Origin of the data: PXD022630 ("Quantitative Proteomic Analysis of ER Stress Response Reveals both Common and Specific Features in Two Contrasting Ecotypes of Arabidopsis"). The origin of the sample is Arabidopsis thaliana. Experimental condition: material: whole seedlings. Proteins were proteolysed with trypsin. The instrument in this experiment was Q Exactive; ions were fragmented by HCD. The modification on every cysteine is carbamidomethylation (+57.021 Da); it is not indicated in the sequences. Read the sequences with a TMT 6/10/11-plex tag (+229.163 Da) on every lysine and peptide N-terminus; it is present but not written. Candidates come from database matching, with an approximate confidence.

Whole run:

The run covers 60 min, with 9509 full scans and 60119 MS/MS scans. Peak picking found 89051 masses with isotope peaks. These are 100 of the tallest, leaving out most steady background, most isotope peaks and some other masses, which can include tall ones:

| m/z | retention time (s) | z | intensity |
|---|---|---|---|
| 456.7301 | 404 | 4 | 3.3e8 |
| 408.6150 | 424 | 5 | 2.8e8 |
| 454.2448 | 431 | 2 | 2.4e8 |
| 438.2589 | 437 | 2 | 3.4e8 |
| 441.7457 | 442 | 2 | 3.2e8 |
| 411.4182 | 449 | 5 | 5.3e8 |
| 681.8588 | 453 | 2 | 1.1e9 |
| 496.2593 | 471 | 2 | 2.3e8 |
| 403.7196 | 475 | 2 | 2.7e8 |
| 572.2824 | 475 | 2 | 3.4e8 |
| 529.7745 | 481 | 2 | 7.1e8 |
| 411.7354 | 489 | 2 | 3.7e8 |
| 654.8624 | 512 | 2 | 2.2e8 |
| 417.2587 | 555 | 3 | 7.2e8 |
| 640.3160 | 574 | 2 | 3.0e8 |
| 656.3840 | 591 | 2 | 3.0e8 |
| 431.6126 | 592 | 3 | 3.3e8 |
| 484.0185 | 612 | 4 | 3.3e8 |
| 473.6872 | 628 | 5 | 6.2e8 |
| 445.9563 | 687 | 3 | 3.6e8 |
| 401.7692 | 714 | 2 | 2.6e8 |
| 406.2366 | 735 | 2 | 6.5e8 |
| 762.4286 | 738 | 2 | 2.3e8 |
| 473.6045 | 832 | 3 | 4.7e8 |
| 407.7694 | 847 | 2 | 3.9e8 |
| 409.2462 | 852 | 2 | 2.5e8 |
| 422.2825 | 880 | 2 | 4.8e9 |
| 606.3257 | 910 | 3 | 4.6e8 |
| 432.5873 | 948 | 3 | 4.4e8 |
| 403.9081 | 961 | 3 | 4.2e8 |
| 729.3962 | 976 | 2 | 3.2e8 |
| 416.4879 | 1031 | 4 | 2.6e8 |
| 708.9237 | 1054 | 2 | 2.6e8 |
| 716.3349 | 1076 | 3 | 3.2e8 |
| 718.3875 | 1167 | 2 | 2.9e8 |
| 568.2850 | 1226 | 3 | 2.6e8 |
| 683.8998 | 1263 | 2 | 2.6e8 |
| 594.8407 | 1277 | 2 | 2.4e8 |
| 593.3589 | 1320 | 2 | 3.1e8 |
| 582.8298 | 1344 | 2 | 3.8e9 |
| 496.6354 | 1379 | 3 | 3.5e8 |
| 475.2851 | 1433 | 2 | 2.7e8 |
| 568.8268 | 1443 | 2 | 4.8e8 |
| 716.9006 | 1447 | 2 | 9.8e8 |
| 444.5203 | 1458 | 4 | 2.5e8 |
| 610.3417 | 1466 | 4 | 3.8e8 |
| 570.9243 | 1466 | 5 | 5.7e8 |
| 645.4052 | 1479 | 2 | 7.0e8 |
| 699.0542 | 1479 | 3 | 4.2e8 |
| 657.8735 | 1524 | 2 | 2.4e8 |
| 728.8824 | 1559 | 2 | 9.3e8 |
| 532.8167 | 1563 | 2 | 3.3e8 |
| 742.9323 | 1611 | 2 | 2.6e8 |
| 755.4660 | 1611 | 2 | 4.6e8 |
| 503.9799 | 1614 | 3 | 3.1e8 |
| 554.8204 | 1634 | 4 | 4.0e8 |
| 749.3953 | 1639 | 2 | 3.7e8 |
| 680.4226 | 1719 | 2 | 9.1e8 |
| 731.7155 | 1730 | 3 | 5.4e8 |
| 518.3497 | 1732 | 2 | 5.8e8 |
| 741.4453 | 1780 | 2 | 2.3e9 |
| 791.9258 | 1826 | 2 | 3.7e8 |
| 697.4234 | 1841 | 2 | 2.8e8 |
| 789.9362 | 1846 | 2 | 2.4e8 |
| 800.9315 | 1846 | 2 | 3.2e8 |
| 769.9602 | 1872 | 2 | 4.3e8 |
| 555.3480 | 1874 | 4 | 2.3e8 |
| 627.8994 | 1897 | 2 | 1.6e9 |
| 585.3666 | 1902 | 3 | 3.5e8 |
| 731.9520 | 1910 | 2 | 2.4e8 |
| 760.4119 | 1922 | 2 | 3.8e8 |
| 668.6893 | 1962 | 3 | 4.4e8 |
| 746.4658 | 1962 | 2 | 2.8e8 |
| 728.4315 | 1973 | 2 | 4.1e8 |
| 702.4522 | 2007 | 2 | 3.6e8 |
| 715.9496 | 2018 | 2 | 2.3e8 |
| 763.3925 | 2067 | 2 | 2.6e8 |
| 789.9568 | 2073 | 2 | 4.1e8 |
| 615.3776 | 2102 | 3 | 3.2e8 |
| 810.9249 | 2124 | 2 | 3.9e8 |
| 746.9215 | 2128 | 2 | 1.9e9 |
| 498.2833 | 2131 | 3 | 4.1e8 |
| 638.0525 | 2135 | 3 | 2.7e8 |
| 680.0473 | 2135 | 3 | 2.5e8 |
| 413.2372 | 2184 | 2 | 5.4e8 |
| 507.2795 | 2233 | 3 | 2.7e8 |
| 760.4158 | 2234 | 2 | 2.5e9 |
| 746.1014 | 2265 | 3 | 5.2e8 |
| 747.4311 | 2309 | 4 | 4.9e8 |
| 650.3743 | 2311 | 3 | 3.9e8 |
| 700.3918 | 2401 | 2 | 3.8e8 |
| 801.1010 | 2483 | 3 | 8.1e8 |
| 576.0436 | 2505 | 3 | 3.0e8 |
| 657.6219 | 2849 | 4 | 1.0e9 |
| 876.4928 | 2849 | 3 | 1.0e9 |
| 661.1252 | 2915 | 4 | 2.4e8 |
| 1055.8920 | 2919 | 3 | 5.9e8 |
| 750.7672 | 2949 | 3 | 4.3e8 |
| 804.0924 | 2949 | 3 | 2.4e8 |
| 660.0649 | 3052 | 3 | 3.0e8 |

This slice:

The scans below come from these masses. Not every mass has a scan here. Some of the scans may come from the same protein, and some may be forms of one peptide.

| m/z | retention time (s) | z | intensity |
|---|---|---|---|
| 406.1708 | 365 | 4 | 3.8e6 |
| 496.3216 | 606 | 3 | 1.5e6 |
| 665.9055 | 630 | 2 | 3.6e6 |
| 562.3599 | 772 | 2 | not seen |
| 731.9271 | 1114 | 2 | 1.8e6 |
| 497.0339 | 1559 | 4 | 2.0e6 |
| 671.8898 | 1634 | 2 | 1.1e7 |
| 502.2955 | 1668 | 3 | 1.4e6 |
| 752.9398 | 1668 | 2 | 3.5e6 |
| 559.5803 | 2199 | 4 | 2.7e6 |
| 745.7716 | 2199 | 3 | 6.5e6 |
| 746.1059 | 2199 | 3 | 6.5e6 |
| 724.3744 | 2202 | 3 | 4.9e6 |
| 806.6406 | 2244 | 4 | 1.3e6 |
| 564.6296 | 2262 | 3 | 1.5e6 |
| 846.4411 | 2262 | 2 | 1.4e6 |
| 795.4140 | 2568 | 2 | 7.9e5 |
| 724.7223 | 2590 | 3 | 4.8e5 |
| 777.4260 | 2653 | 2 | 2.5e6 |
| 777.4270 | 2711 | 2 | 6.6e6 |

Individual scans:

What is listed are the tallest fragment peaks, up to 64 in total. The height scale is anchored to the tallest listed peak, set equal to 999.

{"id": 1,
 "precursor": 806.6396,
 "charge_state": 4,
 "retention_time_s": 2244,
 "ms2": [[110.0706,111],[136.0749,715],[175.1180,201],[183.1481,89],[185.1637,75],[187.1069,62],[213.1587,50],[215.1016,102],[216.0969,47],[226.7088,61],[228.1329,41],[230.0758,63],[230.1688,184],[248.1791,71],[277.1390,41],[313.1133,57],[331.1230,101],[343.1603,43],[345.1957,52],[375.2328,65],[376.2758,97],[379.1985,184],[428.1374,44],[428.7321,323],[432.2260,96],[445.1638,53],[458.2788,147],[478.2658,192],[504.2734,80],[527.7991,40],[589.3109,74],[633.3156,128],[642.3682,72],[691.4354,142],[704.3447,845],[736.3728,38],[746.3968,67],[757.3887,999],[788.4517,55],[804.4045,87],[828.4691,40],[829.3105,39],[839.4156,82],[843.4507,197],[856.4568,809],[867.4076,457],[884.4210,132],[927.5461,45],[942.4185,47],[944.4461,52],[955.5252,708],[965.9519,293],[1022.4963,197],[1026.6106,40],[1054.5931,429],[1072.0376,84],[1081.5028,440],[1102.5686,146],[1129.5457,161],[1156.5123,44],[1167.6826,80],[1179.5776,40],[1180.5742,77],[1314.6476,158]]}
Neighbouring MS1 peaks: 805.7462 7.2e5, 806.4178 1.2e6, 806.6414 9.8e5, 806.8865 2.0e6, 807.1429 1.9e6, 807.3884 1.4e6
First choice: LDMDYVDVLYCHRPDASTPIEETVR
How sure: 0.99
Source protein: Probable voltage-gated potassium channel subunit beta (KAB1, O23016)
Explained peaks: 110.0706 imm(H), 136.0749 imm(Y), 175.1180 y1, 185.1637 internal-VL-CO, 187.1069 internal-VD-CO, 213.1587 internal-VL, 215.1016 internal-VD, 230.1688 whole tag, 375.2328 y3, 458.2788 b2, 504.2734 y4, 633.3156 y5, 704.3447 b4, 746.3968 y6, 804.4045 y14++, 839.4156 a5, 843.4507 y7, 867.4076 b5, 884.4210 y15++, 965.9519 y16++, 1022.4963 y17++, 1072.0376 y18++, 1081.5028 b7, 1102.5686 y10, 1129.5457 y19++, 1180.5742 b8, 1314.6476 y12

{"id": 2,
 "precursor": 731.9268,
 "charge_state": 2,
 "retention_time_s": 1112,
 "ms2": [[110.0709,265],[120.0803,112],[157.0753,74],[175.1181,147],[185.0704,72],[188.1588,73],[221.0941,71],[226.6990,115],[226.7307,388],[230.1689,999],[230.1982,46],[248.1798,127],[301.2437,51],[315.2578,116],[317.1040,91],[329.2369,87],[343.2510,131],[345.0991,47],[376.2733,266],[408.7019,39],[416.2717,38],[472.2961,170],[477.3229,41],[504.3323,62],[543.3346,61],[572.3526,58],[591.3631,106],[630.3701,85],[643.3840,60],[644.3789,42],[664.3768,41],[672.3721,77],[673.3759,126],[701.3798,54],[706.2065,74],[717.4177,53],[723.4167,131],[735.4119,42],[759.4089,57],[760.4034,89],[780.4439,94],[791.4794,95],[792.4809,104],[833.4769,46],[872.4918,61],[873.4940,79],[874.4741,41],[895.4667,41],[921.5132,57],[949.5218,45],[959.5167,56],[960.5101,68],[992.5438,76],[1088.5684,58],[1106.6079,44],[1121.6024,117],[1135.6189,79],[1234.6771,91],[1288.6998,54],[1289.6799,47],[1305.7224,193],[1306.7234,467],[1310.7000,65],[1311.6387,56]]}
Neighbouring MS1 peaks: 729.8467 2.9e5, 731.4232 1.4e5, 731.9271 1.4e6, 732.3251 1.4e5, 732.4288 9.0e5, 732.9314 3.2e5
First choice: LEAESLSQK
How sure: 0.99
Source protein: SLH domain-containing protein (Q9LI75)
Explained peaks: 230.1689 whole tag, 315.2578 a1, 343.2510 b1, 376.2733 y1, 472.2961 b2, 504.3323 y2, 543.3346 b3, 591.3631 y3, 644.3789 a4, 672.3721 b4, 723.4167 parent-NH3++, 759.4089 b5, 791.4794 y5, 872.4918 b6, 959.5167 b7

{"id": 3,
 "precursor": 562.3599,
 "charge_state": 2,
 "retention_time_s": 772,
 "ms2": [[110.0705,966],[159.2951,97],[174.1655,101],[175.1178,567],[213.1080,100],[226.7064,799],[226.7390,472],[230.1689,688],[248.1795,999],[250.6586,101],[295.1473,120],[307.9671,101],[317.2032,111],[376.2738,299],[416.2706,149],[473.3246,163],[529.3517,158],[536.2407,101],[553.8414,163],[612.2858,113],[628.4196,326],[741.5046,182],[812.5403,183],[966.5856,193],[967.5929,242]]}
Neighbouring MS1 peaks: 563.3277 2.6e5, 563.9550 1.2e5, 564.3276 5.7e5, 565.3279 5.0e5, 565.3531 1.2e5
First choice: SVIVIAHR
How sure: 0.99
Source protein: ABC transporter B family member 26, chloroplastic (ABCB26, Q8RY46)
Explained peaks: 110.0705 imm(H), 175.1178 y1, 230.1689 whole tag, 295.1473 y2-NH3, 317.2032 b1, 416.2706 b2, 529.3517 b3, 553.8414 parent-NH3++, 628.4196 b4, 741.5046 b5, 812.5403 b6

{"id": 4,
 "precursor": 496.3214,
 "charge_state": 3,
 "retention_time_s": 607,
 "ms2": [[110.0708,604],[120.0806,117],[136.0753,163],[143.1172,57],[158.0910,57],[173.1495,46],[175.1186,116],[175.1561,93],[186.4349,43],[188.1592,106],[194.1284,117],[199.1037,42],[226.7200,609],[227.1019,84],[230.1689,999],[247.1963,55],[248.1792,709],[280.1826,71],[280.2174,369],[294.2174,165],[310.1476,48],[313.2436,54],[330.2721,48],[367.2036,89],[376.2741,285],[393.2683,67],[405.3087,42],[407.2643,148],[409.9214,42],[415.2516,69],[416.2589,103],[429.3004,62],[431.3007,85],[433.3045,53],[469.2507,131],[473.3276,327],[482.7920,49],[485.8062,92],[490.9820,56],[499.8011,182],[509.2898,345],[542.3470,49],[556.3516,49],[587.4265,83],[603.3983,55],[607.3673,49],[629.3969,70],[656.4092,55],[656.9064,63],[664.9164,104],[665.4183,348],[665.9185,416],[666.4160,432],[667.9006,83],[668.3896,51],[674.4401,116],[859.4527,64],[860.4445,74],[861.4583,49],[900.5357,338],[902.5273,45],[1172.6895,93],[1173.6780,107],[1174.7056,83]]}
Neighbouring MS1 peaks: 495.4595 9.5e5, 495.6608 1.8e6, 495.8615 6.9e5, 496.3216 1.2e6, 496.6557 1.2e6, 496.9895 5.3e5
First choice: KPEANIK
How sure: 0.90
Source protein: hypothetical protein (AN1_LOCUS21945, A0A654G0L5)
Explained peaks: 230.1689 whole tag, 294.2174 b1++, 376.2741 y1, 407.2643 b3++, 499.8011 b5++, 556.3516 b6++, 587.4265 b1, 603.3983 y3, 674.4401 y4, 900.5357 y6

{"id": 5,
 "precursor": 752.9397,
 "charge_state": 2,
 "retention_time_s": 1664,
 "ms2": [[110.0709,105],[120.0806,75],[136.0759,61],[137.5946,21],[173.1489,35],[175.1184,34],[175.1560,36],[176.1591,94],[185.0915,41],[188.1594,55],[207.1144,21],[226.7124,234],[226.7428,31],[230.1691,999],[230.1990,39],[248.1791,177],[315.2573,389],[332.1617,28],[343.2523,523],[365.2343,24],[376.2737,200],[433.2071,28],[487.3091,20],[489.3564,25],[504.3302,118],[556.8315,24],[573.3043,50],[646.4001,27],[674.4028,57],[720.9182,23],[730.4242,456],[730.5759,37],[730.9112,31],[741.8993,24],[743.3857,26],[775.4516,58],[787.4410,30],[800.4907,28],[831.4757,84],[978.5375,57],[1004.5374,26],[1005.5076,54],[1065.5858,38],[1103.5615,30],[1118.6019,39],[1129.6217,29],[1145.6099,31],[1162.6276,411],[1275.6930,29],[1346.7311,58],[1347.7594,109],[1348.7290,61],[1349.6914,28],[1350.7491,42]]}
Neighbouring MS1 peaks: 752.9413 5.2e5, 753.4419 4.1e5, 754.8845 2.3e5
First choice: LPSFTPEQK
How sure: 0.99
Source protein: Probable inactive beta-glucosidase 25 (BGLU25, O82772)
Explained peaks: 120.0806 imm(F), 185.0915 internal-PS, 230.1691 whole tag, 315.2573 a1, 332.1617 internal-PSF, 343.2523 b1, 376.2737 y1, 433.2071 internal-PSFT, 487.3091 y2-NH3, 504.3302 y2, 573.3043 y8-NH3++, 646.4001 a4, 674.4028 b4, 730.4242 y4, 775.4516 b5, 831.4757 y5, 978.5375 y6, 1065.5858 y7, 1129.6217 b8, 1145.6099 y8-NH3, 1162.6276 y8

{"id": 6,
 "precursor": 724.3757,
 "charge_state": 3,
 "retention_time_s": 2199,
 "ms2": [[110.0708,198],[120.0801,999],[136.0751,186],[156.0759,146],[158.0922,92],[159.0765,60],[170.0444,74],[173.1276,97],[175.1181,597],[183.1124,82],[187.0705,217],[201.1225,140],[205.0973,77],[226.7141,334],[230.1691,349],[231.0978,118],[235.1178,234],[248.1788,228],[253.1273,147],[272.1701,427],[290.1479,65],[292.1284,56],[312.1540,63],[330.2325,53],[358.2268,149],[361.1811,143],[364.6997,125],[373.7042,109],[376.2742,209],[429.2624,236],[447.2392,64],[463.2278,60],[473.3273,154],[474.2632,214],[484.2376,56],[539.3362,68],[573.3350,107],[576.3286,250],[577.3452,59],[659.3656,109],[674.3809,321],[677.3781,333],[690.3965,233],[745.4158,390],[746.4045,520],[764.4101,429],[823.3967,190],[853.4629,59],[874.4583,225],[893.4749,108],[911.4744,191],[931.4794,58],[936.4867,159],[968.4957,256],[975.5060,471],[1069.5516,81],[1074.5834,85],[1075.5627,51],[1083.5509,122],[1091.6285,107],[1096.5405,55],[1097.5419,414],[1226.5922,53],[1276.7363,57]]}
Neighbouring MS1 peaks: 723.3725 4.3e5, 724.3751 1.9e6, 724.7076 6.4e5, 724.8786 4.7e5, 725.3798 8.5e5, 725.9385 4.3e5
First choice: QAFTSFGEVTEATVIADR
How sure: 0.99
Source protein: Glycine-rich RNA-binding protein 4, mitochondrial (RBG4, Q9LIS2)
Explained peaks: 120.0801 imm(F), 158.0922 y1-NH3, 159.0765 internal-GE-CO, 173.1276 internal-VT-CO, 175.1181 y1, 183.1124 internal-VT-H2O, 187.0705 internal-GE, 201.1225 internal-VT, 205.0973 internal-FG, 230.1691 whole tag, 231.0978 internal-TE, 290.1479 y2, 292.1284 internal-SFG, 330.2325 a1, 358.2268 b1, 361.1811 y3, 364.6997 y7-NH3++, 429.2624 b2, 474.2632 y4, 573.3350 y5, 576.3286 b3, 659.3656 b4-H2O, 674.3809 y6, 677.3781 b4, 745.4158 y7, 746.4045 b5-H2O, 764.4101 b5, 874.4583 y8, 893.4749 b6-H2O, 911.4744 b6, 968.4957 b7, 975.5060 y9, 1069.5516 a8, 1074.5834 y10, 1097.5419 b8

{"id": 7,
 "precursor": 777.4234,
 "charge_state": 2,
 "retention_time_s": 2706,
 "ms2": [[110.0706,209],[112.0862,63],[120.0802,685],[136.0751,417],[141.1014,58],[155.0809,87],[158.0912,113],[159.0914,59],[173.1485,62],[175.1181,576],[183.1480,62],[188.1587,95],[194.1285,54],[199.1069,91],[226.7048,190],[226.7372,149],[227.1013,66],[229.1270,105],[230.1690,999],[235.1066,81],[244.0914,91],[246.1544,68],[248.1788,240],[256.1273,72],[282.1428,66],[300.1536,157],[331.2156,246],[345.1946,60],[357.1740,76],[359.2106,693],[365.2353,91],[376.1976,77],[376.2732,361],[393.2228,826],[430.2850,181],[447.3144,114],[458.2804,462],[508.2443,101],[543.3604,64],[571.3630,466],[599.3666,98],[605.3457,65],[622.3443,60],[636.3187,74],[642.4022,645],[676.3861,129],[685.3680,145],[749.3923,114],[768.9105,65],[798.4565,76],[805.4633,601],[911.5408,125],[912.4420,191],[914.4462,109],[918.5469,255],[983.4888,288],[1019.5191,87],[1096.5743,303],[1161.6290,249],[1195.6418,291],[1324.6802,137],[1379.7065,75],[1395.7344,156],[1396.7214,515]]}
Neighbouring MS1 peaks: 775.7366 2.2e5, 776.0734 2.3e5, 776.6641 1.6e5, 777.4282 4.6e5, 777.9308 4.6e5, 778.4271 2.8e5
First choice: EVLAYIQDFAR
How sure: 0.65
Next best: EVLAYLQDFAR (0.30)
Source protein: Flavin-containing monooxygenase FMO GS-OX3 (FMOGS-OX3, Q9SXE1) (or a close relative)
Explained peaks for the leading candidate: 112.0862 imm(R-NH3), 120.0802 imm(F), 136.0751 imm(Y), 158.0912 y1-NH3, 175.1181 y1, 229.1270 y2-NH3, 230.1690 whole tag, 235.1066 internal-AY, 244.0914 internal-QD, 246.1544 y2, 331.2156 a1, 357.1740 internal-IQD, 359.2106 b1, 376.1976 y3-NH3, 393.2228 y3, 430.2850 a2, 458.2804 b2, 508.2443 y4, 571.3630 b3, 642.4022 b4, 749.3923 y6, 768.9105 parent-NH3++, 805.4633 b5, 918.5469 b6, 983.4888 y8, 1096.5743 y9, 1161.6290 b8, 1195.6418 y10

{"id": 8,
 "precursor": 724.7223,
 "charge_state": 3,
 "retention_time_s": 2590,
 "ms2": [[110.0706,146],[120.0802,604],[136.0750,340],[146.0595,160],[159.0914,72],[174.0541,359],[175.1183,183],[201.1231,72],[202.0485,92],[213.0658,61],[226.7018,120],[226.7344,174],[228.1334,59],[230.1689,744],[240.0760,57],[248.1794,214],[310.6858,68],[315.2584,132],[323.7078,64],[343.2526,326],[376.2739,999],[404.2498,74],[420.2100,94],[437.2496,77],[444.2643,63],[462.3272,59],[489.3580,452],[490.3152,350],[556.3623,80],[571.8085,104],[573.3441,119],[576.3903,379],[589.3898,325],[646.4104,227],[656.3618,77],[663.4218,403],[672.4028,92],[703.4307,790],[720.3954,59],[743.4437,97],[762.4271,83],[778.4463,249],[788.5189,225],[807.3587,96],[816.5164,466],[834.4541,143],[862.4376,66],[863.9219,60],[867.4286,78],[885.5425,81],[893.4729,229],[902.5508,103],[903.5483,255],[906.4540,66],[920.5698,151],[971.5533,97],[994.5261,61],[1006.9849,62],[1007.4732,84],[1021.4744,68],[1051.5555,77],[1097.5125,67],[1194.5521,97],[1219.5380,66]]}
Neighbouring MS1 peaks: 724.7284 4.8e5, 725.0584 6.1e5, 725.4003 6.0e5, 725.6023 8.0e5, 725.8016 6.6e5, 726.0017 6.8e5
First choice: LFVGGLSW[+31.9898]GTDDSSLK
How sure: 0.90
Source protein: Glycine-rich RNA-binding protein 4, mitochondrial (RBG4, Q9LIS2)
Explained peaks: 120.0802 imm(F), 159.0914 imm(W), 201.1231 internal-LS, 228.1334 internal-GGL, 230.1689 whole tag, 315.2584 a1, 343.2526 b1, 376.2739 y1, 462.3272 a2, 489.3580 y2, 576.3903 y3, 589.3898 b3, 646.4104 b4, 663.4218 y4, 703.4307 b5, 778.4463 y5, 788.5189 a6, 816.5164 b6, 885.5425 b7-H2O, 893.4729 y6, 903.5483 b7, 906.4540 y15-H2O++, 994.5261 y7

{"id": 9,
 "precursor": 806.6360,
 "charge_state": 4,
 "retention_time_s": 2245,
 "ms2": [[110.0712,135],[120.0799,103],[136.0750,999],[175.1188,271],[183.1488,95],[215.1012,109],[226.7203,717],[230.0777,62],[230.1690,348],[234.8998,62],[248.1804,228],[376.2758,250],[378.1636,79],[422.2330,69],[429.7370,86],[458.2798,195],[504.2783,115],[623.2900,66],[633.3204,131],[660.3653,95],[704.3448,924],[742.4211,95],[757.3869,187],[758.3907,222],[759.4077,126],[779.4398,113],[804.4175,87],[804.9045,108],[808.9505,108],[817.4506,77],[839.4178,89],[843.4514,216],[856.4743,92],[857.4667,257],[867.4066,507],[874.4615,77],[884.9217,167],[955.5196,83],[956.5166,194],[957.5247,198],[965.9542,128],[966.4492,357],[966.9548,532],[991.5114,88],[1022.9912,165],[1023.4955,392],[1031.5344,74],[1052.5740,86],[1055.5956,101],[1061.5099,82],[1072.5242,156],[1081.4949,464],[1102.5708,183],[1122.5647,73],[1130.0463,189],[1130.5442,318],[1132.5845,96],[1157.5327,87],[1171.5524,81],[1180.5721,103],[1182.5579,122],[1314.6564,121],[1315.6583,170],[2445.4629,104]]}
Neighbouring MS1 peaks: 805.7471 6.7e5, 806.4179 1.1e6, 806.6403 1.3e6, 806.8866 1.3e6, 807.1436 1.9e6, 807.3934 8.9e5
The same precursor as scan 1 and at about the same time. Recurring here: scan 1's y1, y4, y5, y7, y10, y12, y14++ and y16++.
First choice: LDMDYVDVLYCHRPDASTPIEETVR
How sure: 0.90
Source protein: Probable voltage-gated potassium channel subunit beta (KAB1, O23016)
Explained peaks: 110.0712 imm(H), 136.0750 imm(Y), 175.1188 y1, 215.1012 internal-VD, 230.1690 whole tag, 378.1636 internal-DYV, 422.2330 y7++, 458.2798 b2, 504.2783 y4, 633.3204 y5, 704.3448 b4, 804.4175 y14++, 839.4178 a5, 843.4514 y7, 867.4066 b5, 965.9542 y16++, 1031.5344 y9, 1061.5099 b15++, 1081.4949 b7, 1102.5708 y10, 1180.5721 b8, 1182.5579 b18-NH3++, 1314.6564 y12, 1315.6583 y12 iso1

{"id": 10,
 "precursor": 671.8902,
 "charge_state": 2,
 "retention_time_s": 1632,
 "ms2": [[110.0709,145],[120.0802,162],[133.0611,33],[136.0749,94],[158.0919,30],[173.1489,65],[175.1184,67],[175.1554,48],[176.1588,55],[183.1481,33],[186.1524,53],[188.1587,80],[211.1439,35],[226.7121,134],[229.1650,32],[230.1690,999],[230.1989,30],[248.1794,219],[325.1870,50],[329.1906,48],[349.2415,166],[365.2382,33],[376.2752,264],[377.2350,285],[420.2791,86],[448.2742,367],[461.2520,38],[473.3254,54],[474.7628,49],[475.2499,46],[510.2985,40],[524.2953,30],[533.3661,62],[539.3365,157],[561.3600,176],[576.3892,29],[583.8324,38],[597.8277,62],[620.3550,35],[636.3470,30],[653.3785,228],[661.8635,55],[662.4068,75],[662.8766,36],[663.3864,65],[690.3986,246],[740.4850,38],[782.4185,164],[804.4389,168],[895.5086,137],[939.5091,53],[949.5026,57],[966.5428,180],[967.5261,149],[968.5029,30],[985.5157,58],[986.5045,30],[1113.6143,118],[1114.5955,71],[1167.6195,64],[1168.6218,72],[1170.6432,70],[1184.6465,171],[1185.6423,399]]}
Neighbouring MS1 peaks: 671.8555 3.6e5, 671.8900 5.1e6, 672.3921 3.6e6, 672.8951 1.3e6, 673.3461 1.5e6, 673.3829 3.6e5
First choice: FALENYK
How sure: 0.99
Source protein: Probable voltage-gated potassium channel subunit beta (KAB1, O23016)
Explained peaks: 120.0802 imm(F), 136.0749 imm(Y), 230.1690 whole tag, 349.2415 a1, 376.2752 y1, 377.2350 b1, 420.2791 a2, 448.2742 b2, 474.7628 y6-H2O++, 533.3661 a3, 539.3365 y2, 561.3600 b3, 636.3470 y3-NH3, 653.3785 y3, 662.4068 a4, 662.8766 parent-H2O++, 663.3864 parent-NH3++, 690.3986 b4, 782.4185 y4, 804.4389 b5, 895.5086 y5, 949.5026 b6-H2O, 966.5428 y6

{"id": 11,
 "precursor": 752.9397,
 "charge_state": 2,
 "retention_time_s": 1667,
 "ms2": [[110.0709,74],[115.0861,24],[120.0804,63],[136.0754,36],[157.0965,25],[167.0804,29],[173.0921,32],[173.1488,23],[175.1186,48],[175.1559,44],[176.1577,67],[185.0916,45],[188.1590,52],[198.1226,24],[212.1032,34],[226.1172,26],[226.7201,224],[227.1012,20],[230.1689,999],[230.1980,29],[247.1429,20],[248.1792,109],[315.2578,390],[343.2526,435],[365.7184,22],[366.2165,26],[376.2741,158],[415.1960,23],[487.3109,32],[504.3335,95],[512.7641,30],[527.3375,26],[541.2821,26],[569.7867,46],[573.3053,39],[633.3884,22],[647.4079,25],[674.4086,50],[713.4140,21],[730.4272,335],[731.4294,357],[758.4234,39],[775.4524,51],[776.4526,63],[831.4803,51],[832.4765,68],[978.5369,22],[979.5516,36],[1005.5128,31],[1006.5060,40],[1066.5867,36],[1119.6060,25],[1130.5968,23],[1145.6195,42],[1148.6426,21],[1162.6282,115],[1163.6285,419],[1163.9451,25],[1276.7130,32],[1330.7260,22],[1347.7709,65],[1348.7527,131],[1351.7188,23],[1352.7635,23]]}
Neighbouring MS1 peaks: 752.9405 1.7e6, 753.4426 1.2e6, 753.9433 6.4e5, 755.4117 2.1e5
The same precursor as scan 5 and at about the same time. Recurring here: that scan's b4, b5, y1, y2, y4, y5, y6 and y8.
First choice: LPSFTPEQK
How sure: 0.99
Source protein: Probable inactive beta-glucosidase 25 (BGLU25, O82772)
Explained peaks: 120.0804 imm(F), 230.1689 whole tag, 315.2578 a1, 343.2526 b1, 365.7184 y4++, 376.2741 y1, 487.3109 y2-NH3, 504.3335 y2, 527.3375 b3, 573.3053 y8-NH3++, 674.4086 b4, 730.4272 y4, 775.4524 b5, 831.4803 y5, 978.5369 y6, 1162.6282 y8

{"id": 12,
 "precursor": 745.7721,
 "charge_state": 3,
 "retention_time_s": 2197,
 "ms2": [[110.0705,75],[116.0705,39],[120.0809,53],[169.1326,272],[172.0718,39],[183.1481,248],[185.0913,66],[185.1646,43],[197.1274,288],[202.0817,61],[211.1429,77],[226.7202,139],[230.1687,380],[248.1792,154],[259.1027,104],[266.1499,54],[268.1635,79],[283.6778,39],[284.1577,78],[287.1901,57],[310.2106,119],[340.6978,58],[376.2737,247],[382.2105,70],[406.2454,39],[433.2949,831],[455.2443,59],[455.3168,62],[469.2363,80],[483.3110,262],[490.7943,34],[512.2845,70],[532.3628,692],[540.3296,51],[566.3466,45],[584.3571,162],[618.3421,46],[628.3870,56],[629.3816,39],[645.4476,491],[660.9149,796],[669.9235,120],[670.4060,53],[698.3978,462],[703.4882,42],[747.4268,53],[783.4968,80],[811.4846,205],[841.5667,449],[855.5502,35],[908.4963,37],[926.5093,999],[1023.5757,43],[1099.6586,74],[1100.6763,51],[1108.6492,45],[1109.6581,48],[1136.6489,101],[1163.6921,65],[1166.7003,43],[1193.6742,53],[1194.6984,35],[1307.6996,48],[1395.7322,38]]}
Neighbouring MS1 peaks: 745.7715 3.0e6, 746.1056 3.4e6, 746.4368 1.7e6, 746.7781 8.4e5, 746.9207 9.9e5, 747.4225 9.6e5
First choice: GPVTNIDPIGNSPVIVGK
How sure: 0.99
Source protein: Hydroxyproline O-arabinosyltransferase 1 (HPAT1, Q8W4E6)
Explained peaks: 169.1326 internal-PV-CO, 172.0718 internal-GN, 183.1481 internal-PI-CO, 185.0913 internal-SP, 197.1274 internal-PV, 202.0817 internal-NS, 211.1429 internal-PI, 230.1687 whole tag, 259.1027 internal-GNS, 266.1499 internal-SPV-H2O, 268.1635 internal-PIG, 284.1577 internal-SPV, 287.1901 b1, 310.2106 internal-PVI, 376.2737 y1, 382.2105 internal-PIGN, 433.2949 y2, 455.3168 a3, 469.2363 internal-PIGNS, 483.3110 b3, 532.3628 y3, 566.3466 b4-H2O, 584.3571 b4, 645.4476 y4, 670.4060 a5, 698.3978 b5, 783.4968 a6, 811.4846 b6, 841.5667 y6, 908.4963 b7-H2O, 926.5093 b7, 1099.6586 y9, 1100.6763 y9 iso1, 1108.6492 a9, 1109.6581 a9 iso1, 1136.6489 b9, 1193.6742 b10, 1307.6996 b11

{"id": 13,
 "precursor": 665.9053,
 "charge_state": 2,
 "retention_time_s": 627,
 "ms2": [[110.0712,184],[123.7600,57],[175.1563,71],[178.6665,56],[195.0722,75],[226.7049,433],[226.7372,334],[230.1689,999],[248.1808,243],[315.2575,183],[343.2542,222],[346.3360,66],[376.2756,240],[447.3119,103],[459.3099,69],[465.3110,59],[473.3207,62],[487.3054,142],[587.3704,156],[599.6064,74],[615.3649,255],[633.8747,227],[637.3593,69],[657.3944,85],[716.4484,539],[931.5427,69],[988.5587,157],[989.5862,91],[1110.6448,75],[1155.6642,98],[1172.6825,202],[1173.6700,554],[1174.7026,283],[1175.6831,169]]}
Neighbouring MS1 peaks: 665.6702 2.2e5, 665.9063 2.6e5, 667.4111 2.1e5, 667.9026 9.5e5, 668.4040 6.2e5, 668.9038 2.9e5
First choice: IGSQPATAK
How sure: 0.99
Source protein: Probable inactive beta-glucosidase 25 (BGLU25, O82772)
Explained peaks: 230.1689 whole tag, 315.2575 a1, 343.2542 b1, 376.2756 y1, 447.3119 y2, 459.3099 a3, 487.3054 b3, 587.3704 a4, 615.3649 b4, 657.3944 parent-NH3++, 716.4484 y5, 931.5427 y7, 988.5587 y8

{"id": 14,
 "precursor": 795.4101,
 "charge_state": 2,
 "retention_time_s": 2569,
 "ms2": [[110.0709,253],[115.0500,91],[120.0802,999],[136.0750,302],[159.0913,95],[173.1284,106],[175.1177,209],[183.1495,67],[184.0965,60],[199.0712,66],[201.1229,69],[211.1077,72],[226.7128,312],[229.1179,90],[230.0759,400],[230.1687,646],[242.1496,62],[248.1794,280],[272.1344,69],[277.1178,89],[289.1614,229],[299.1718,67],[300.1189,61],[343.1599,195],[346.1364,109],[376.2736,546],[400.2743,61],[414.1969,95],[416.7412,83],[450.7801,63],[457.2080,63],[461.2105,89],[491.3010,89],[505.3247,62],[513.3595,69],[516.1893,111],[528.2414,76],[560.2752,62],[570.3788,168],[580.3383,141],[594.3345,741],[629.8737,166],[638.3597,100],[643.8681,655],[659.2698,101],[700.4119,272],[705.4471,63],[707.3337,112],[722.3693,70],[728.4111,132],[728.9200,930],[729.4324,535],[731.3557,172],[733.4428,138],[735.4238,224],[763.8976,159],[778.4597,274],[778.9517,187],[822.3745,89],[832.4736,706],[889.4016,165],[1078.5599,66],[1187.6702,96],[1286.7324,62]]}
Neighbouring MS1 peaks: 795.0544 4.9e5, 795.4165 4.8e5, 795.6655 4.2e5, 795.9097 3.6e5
First choice: unknown

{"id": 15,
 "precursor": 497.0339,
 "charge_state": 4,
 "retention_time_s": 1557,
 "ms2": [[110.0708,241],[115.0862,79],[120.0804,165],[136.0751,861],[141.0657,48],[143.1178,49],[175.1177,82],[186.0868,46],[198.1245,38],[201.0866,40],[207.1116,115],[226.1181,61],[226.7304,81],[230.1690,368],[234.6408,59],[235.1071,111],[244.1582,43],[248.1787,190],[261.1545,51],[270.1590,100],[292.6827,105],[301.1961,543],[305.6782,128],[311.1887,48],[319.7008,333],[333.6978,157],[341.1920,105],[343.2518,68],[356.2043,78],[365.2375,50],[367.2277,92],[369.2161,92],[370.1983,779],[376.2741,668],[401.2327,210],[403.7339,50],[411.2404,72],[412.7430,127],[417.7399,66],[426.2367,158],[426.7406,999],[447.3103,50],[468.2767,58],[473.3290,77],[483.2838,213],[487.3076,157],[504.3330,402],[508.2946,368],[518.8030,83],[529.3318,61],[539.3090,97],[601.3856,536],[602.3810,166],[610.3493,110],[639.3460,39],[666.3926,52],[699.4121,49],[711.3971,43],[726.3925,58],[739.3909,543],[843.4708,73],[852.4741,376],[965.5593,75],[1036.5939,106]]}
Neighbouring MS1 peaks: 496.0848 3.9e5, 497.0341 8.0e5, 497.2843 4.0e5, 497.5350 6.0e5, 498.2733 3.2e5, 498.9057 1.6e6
First choice: HTAAELLAYANPQK
How sure: 0.99
Source protein: Protein HOTHEAD (HTH, Q9S746)
Explained peaks: 110.0708 imm(H), 136.0751 imm(Y), 186.0868 internal-AN, 198.1245 internal-PQ-CO, 201.0866 internal-AE, 207.1116 internal-AY-CO, 226.1181 internal-PQ, 230.1690 whole tag, 234.6408 b2++, 235.1071 internal-AY, 244.1582 y2-NH3++, 261.1545 b3-H2O++, 270.1590 b3++, 292.6827 y3-NH3++, 301.1961 y3++, 305.6782 b4++, 367.2277 b1, 370.1983 b5++, 376.2741 y1, 417.7399 b6-H2O++, 426.7406 b6++, 468.2767 b2, 483.2838 b7++, 487.3076 y2-NH3, 504.3330 y2, 518.8030 b8++, 539.3090 b3, 601.3856 y3, 602.3810 y3 iso1, 610.3493 b4, 711.3971 a5, 739.3909 b5, 852.4741 b6, 965.5593 b7, 1036.5939 b8

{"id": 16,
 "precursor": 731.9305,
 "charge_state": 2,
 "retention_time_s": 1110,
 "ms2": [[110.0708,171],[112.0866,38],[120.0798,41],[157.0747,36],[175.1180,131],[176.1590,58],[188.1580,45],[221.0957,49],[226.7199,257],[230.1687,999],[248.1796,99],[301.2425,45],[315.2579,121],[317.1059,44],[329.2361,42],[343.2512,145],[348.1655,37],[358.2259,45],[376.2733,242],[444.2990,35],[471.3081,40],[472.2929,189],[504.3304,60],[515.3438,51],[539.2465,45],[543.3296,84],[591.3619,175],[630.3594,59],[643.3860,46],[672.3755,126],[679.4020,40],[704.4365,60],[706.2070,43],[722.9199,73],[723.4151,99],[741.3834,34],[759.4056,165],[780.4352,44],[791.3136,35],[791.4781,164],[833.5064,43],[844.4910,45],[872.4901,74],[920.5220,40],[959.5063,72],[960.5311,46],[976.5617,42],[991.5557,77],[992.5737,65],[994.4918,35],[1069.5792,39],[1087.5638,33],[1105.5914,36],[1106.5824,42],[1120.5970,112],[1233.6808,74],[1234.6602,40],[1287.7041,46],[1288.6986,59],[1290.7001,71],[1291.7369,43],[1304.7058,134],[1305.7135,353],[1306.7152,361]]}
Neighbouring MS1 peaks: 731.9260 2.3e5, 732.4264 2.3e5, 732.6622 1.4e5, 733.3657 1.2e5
Same precursor as scan 2 and at about the same time. Shared peaks include that scan's b4, b5, b6, b7, y1, y2, y3 and y5.
First choice: LEAESLSQK
How sure: 0.90
Source protein: SLH domain-containing protein (Q9LI75)
Explained peaks: 230.1687 whole tag, 315.2579 a1, 343.2512 b1, 376.2733 y1, 444.2990 a2, 472.2929 b2, 504.3304 y2, 543.3296 b3, 591.3619 y3, 672.3755 b4, 722.9199 parent-H2O++, 723.4151 parent-NH3++, 759.4056 b5, 791.4781 y5, 844.4910 a6, 872.4901 b6, 920.5220 y6, 959.5063 b7, 991.5557 y7, 992.5737 y7 iso1, 1087.5638 b8, 1120.5970 y8

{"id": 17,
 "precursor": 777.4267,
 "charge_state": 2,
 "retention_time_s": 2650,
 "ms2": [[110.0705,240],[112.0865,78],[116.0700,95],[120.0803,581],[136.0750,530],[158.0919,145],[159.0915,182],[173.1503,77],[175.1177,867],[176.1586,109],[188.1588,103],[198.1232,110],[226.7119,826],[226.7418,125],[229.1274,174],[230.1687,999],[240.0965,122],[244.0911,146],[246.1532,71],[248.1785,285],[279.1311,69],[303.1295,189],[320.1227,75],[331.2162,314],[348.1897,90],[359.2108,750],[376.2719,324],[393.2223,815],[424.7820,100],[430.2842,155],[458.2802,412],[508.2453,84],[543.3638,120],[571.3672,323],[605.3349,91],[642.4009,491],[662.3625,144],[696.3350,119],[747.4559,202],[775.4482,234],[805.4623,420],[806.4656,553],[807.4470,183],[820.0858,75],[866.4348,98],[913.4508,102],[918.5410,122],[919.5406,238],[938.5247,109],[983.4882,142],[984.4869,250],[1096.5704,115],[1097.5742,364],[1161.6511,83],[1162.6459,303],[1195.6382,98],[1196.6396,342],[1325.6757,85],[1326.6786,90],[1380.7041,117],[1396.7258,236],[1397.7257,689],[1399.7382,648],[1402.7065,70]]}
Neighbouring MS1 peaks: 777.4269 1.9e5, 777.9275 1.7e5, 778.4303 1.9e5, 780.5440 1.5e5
First choice: EVLAYIQDFAR
How sure: 0.65
Next best: EVLAYLQDFAR (0.30)
Source protein: Flavin-containing monooxygenase FMO GS-OX3 (FMOGS-OX3, Q9SXE1) (or a close relative)
Explained peaks for the leading candidate: 112.0865 imm(R-NH3), 120.0803 imm(F), 136.0750 imm(Y), 158.0919 y1-NH3, 175.1177 y1, 229.1274 y2-NH3, 230.1687 whole tag, 244.0911 internal-QD, 246.1532 y2, 331.2162 a1, 348.1897 internal-LAY, 359.2108 b1, 393.2223 y3, 430.2842 a2, 458.2802 b2, 508.2453 y4, 543.3638 a3, 571.3672 b3, 642.4009 b4, 805.4623 b5, 918.5410 b6, 983.4882 y8, 1096.5704 y9, 1195.6382 y10

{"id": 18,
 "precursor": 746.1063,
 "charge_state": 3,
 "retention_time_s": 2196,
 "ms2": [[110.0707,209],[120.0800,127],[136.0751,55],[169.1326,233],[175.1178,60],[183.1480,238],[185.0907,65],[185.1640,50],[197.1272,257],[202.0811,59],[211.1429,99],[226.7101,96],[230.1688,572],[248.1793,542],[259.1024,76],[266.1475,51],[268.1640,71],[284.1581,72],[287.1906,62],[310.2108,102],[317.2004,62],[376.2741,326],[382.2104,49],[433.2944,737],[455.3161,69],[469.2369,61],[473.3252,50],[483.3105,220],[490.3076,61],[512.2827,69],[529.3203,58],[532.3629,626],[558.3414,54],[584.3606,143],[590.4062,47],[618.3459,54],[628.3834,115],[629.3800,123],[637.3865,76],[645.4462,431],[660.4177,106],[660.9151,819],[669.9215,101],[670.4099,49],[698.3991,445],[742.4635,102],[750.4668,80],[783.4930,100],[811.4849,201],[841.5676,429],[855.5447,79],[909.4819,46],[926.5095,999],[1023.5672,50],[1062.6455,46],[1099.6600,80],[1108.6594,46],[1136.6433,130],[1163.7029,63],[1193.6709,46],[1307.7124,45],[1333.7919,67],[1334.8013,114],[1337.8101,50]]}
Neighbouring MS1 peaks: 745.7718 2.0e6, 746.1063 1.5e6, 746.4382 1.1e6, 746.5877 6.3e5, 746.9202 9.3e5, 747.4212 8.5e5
First choice: GPVTNIDPIGNSPVIVGK at M+1
How sure: 0.99
Source protein: Hydroxyproline O-arabinosyltransferase 1 (HPAT1, Q8W4E6)
Explained peaks: 169.1326 internal-PV-CO, 183.1480 internal-PI-CO, 185.0907 internal-SP, 197.1272 internal-PV, 202.0811 internal-NS, 211.1429 internal-PI, 230.1688 whole tag, 259.1024 internal-GNS, 266.1475 internal-SPV-H2O, 268.1640 internal-PIG, 284.1581 internal-SPV, 287.1906 b1, 310.2108 internal-PVI, 376.2741 y1, 382.2104 internal-PIGN, 433.2944 y2, 455.3161 a3, 469.2369 internal-PIGNS, 483.3105 b3, 532.3629 y3, 584.3606 b4, 645.4462 y4, 670.4099 a5, 698.3991 b5, 783.4930 a6, 811.4849 b6, 841.5676 y6, 909.4819 b7-NH3, 926.5095 b7, 1023.5672 b8, 1099.6600 y9, 1108.6594 a9, 1136.6433 b9, 1193.6709 b10, 1307.7124 b11

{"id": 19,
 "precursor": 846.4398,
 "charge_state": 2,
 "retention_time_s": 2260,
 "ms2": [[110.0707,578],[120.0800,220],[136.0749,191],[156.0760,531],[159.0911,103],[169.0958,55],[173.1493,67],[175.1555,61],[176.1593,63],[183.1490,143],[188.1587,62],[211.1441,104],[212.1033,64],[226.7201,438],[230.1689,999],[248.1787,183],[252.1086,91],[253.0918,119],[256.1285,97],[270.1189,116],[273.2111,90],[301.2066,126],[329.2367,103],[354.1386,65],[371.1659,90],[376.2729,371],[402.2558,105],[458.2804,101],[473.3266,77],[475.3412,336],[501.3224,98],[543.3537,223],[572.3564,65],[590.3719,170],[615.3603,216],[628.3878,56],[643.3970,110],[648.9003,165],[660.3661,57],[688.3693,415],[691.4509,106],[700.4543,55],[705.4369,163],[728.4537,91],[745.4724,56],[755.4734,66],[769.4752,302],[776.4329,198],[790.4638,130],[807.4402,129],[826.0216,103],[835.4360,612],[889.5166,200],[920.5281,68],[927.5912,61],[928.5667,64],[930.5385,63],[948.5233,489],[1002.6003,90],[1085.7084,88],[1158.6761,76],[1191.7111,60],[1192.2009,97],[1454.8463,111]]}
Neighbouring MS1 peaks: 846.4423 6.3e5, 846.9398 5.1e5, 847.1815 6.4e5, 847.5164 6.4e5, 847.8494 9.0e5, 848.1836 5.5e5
First choice: VETEFLPLYTNH
How sure: 0.99
Source protein: Probable voltage-gated potassium channel subunit beta (KAB1, O23016)
Explained peaks: 110.0707 imm(H), 120.0800 imm(F), 136.0749 imm(Y), 156.0760 y1, 230.1689 whole tag, 252.1086 y2-H2O, 253.0918 y2-NH3, 270.1189 y2, 329.2367 b1, 354.1386 y3-NH3, 371.1659 y3, 458.2804 b2, 660.3661 a4, 688.3693 b4, 807.4402 a5, 835.4360 b5, 920.5281 a6, 948.5233 b6

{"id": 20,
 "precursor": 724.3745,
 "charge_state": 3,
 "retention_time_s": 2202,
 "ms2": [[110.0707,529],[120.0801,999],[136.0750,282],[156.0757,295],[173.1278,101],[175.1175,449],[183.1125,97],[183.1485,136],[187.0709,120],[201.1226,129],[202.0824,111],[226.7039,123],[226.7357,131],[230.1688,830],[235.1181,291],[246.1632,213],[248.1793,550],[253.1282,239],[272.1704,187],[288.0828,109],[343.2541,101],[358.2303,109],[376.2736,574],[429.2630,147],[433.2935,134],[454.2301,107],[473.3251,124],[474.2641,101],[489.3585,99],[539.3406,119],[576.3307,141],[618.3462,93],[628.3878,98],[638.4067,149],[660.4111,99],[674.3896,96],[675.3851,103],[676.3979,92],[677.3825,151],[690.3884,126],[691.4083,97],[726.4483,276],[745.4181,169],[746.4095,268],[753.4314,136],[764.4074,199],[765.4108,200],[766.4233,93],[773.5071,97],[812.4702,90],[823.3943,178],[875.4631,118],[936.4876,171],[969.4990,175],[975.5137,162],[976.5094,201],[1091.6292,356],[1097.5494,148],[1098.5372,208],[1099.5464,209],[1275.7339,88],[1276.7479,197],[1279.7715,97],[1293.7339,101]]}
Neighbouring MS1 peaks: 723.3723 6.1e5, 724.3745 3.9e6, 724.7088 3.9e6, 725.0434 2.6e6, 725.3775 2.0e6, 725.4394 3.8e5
The same precursor as scan 6 and at about the same time. Recurring here: that scan's b4, b5, b8, y1, y4, y6, y7 and y9.
First choice: QAFTSFGEVTEATVIADR
How sure: 0.99
Source protein: Glycine-rich RNA-binding protein 4, mitochondrial (RBG4, Q9LIS2)
Explained peaks: 120.0801 imm(F), 175.1175 y1, 230.1688 whole tag, 358.2303 b1, 429.2630 b2, 474.2641 y4, 576.3307 b3, 674.3896 y6, 677.3825 b4, 745.4181 y7, 746.4095 b5-H2O, 764.4074 b5, 975.5137 y9, 1097.5494 b8

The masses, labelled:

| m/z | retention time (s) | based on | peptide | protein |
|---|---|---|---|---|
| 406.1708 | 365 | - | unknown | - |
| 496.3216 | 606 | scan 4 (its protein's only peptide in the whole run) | KPEANIK | hypothetical protein (A0A654G0L5) (rests on one peptide) |
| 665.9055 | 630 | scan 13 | IGSQPATAK | BGLU25 |
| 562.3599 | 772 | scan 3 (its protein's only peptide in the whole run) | SVIVIAHR | ABCB26 (rests on one peptide) |
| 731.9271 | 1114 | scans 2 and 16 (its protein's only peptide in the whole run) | LEAESLSQK | SLH domain-containing protein (Q9LI75) (rests on one peptide) |
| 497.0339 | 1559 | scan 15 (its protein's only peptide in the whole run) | HTAAELLAYANPQK | HTH (rests on one peptide) |
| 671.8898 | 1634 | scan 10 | FALENYK | KAB1 |
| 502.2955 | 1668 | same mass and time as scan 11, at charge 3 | LPSFTPEQK | BGLU25 |
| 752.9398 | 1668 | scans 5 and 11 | LPSFTPEQK | BGLU25 |
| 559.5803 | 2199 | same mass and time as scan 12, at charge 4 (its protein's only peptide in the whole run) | GPVTNIDPIGNSPVIVGK | HPAT1 (rests on one peptide) |
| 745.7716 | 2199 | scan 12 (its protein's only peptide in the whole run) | GPVTNIDPIGNSPVIVGK | HPAT1 (rests on one peptide) |
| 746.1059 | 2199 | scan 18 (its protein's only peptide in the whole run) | GPVTNIDPIGNSPVIVGK at M+1 | HPAT1 (rests on one peptide) |
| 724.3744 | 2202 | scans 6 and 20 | QAFTSFGEVTEATVIADR | RBG4 |
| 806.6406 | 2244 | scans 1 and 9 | LDMDYVDVLYCHRPDASTPIEETVR | KAB1 |
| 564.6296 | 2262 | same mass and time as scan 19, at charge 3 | VETEFLPLYTNH | KAB1 |
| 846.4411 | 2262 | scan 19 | VETEFLPLYTNH | KAB1 |
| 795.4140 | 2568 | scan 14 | unknown | - |
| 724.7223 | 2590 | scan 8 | LFVGGLSW[+31.9898]GTDDSSLK | RBG4 |
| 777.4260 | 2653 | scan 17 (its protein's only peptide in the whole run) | EVLAYIQDFAR (I or L uncertain) | FMOGS-OX3 (or a close relative) (rests on one peptide) |
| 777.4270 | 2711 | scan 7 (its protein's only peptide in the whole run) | EVLAYIQDFAR (I or L uncertain) | FMOGS-OX3 (or a close relative) (rests on one peptide) |

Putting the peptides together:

- Scans 1, 9, 10 and 19: 3 peptides of Probable voltage-gated potassium channel subunit beta (KAB1, O23016). These scans cover residues 111-135, 189-200 and 230-236 of its 328 residues.
- Scans 5, 11 and 13: 2 peptides of Probable inactive beta-glucosidase 25 (BGLU25, O82772). These scans cover residues 325-333 and 384-392 of its 531 residues.
- Scans 6, 8 and 20: 2 peptides of Glycine-rich RNA-binding protein 4, mitochondrial (RBG4, Q9LIS2). These scans cover residues 37-70 of its 136 residues.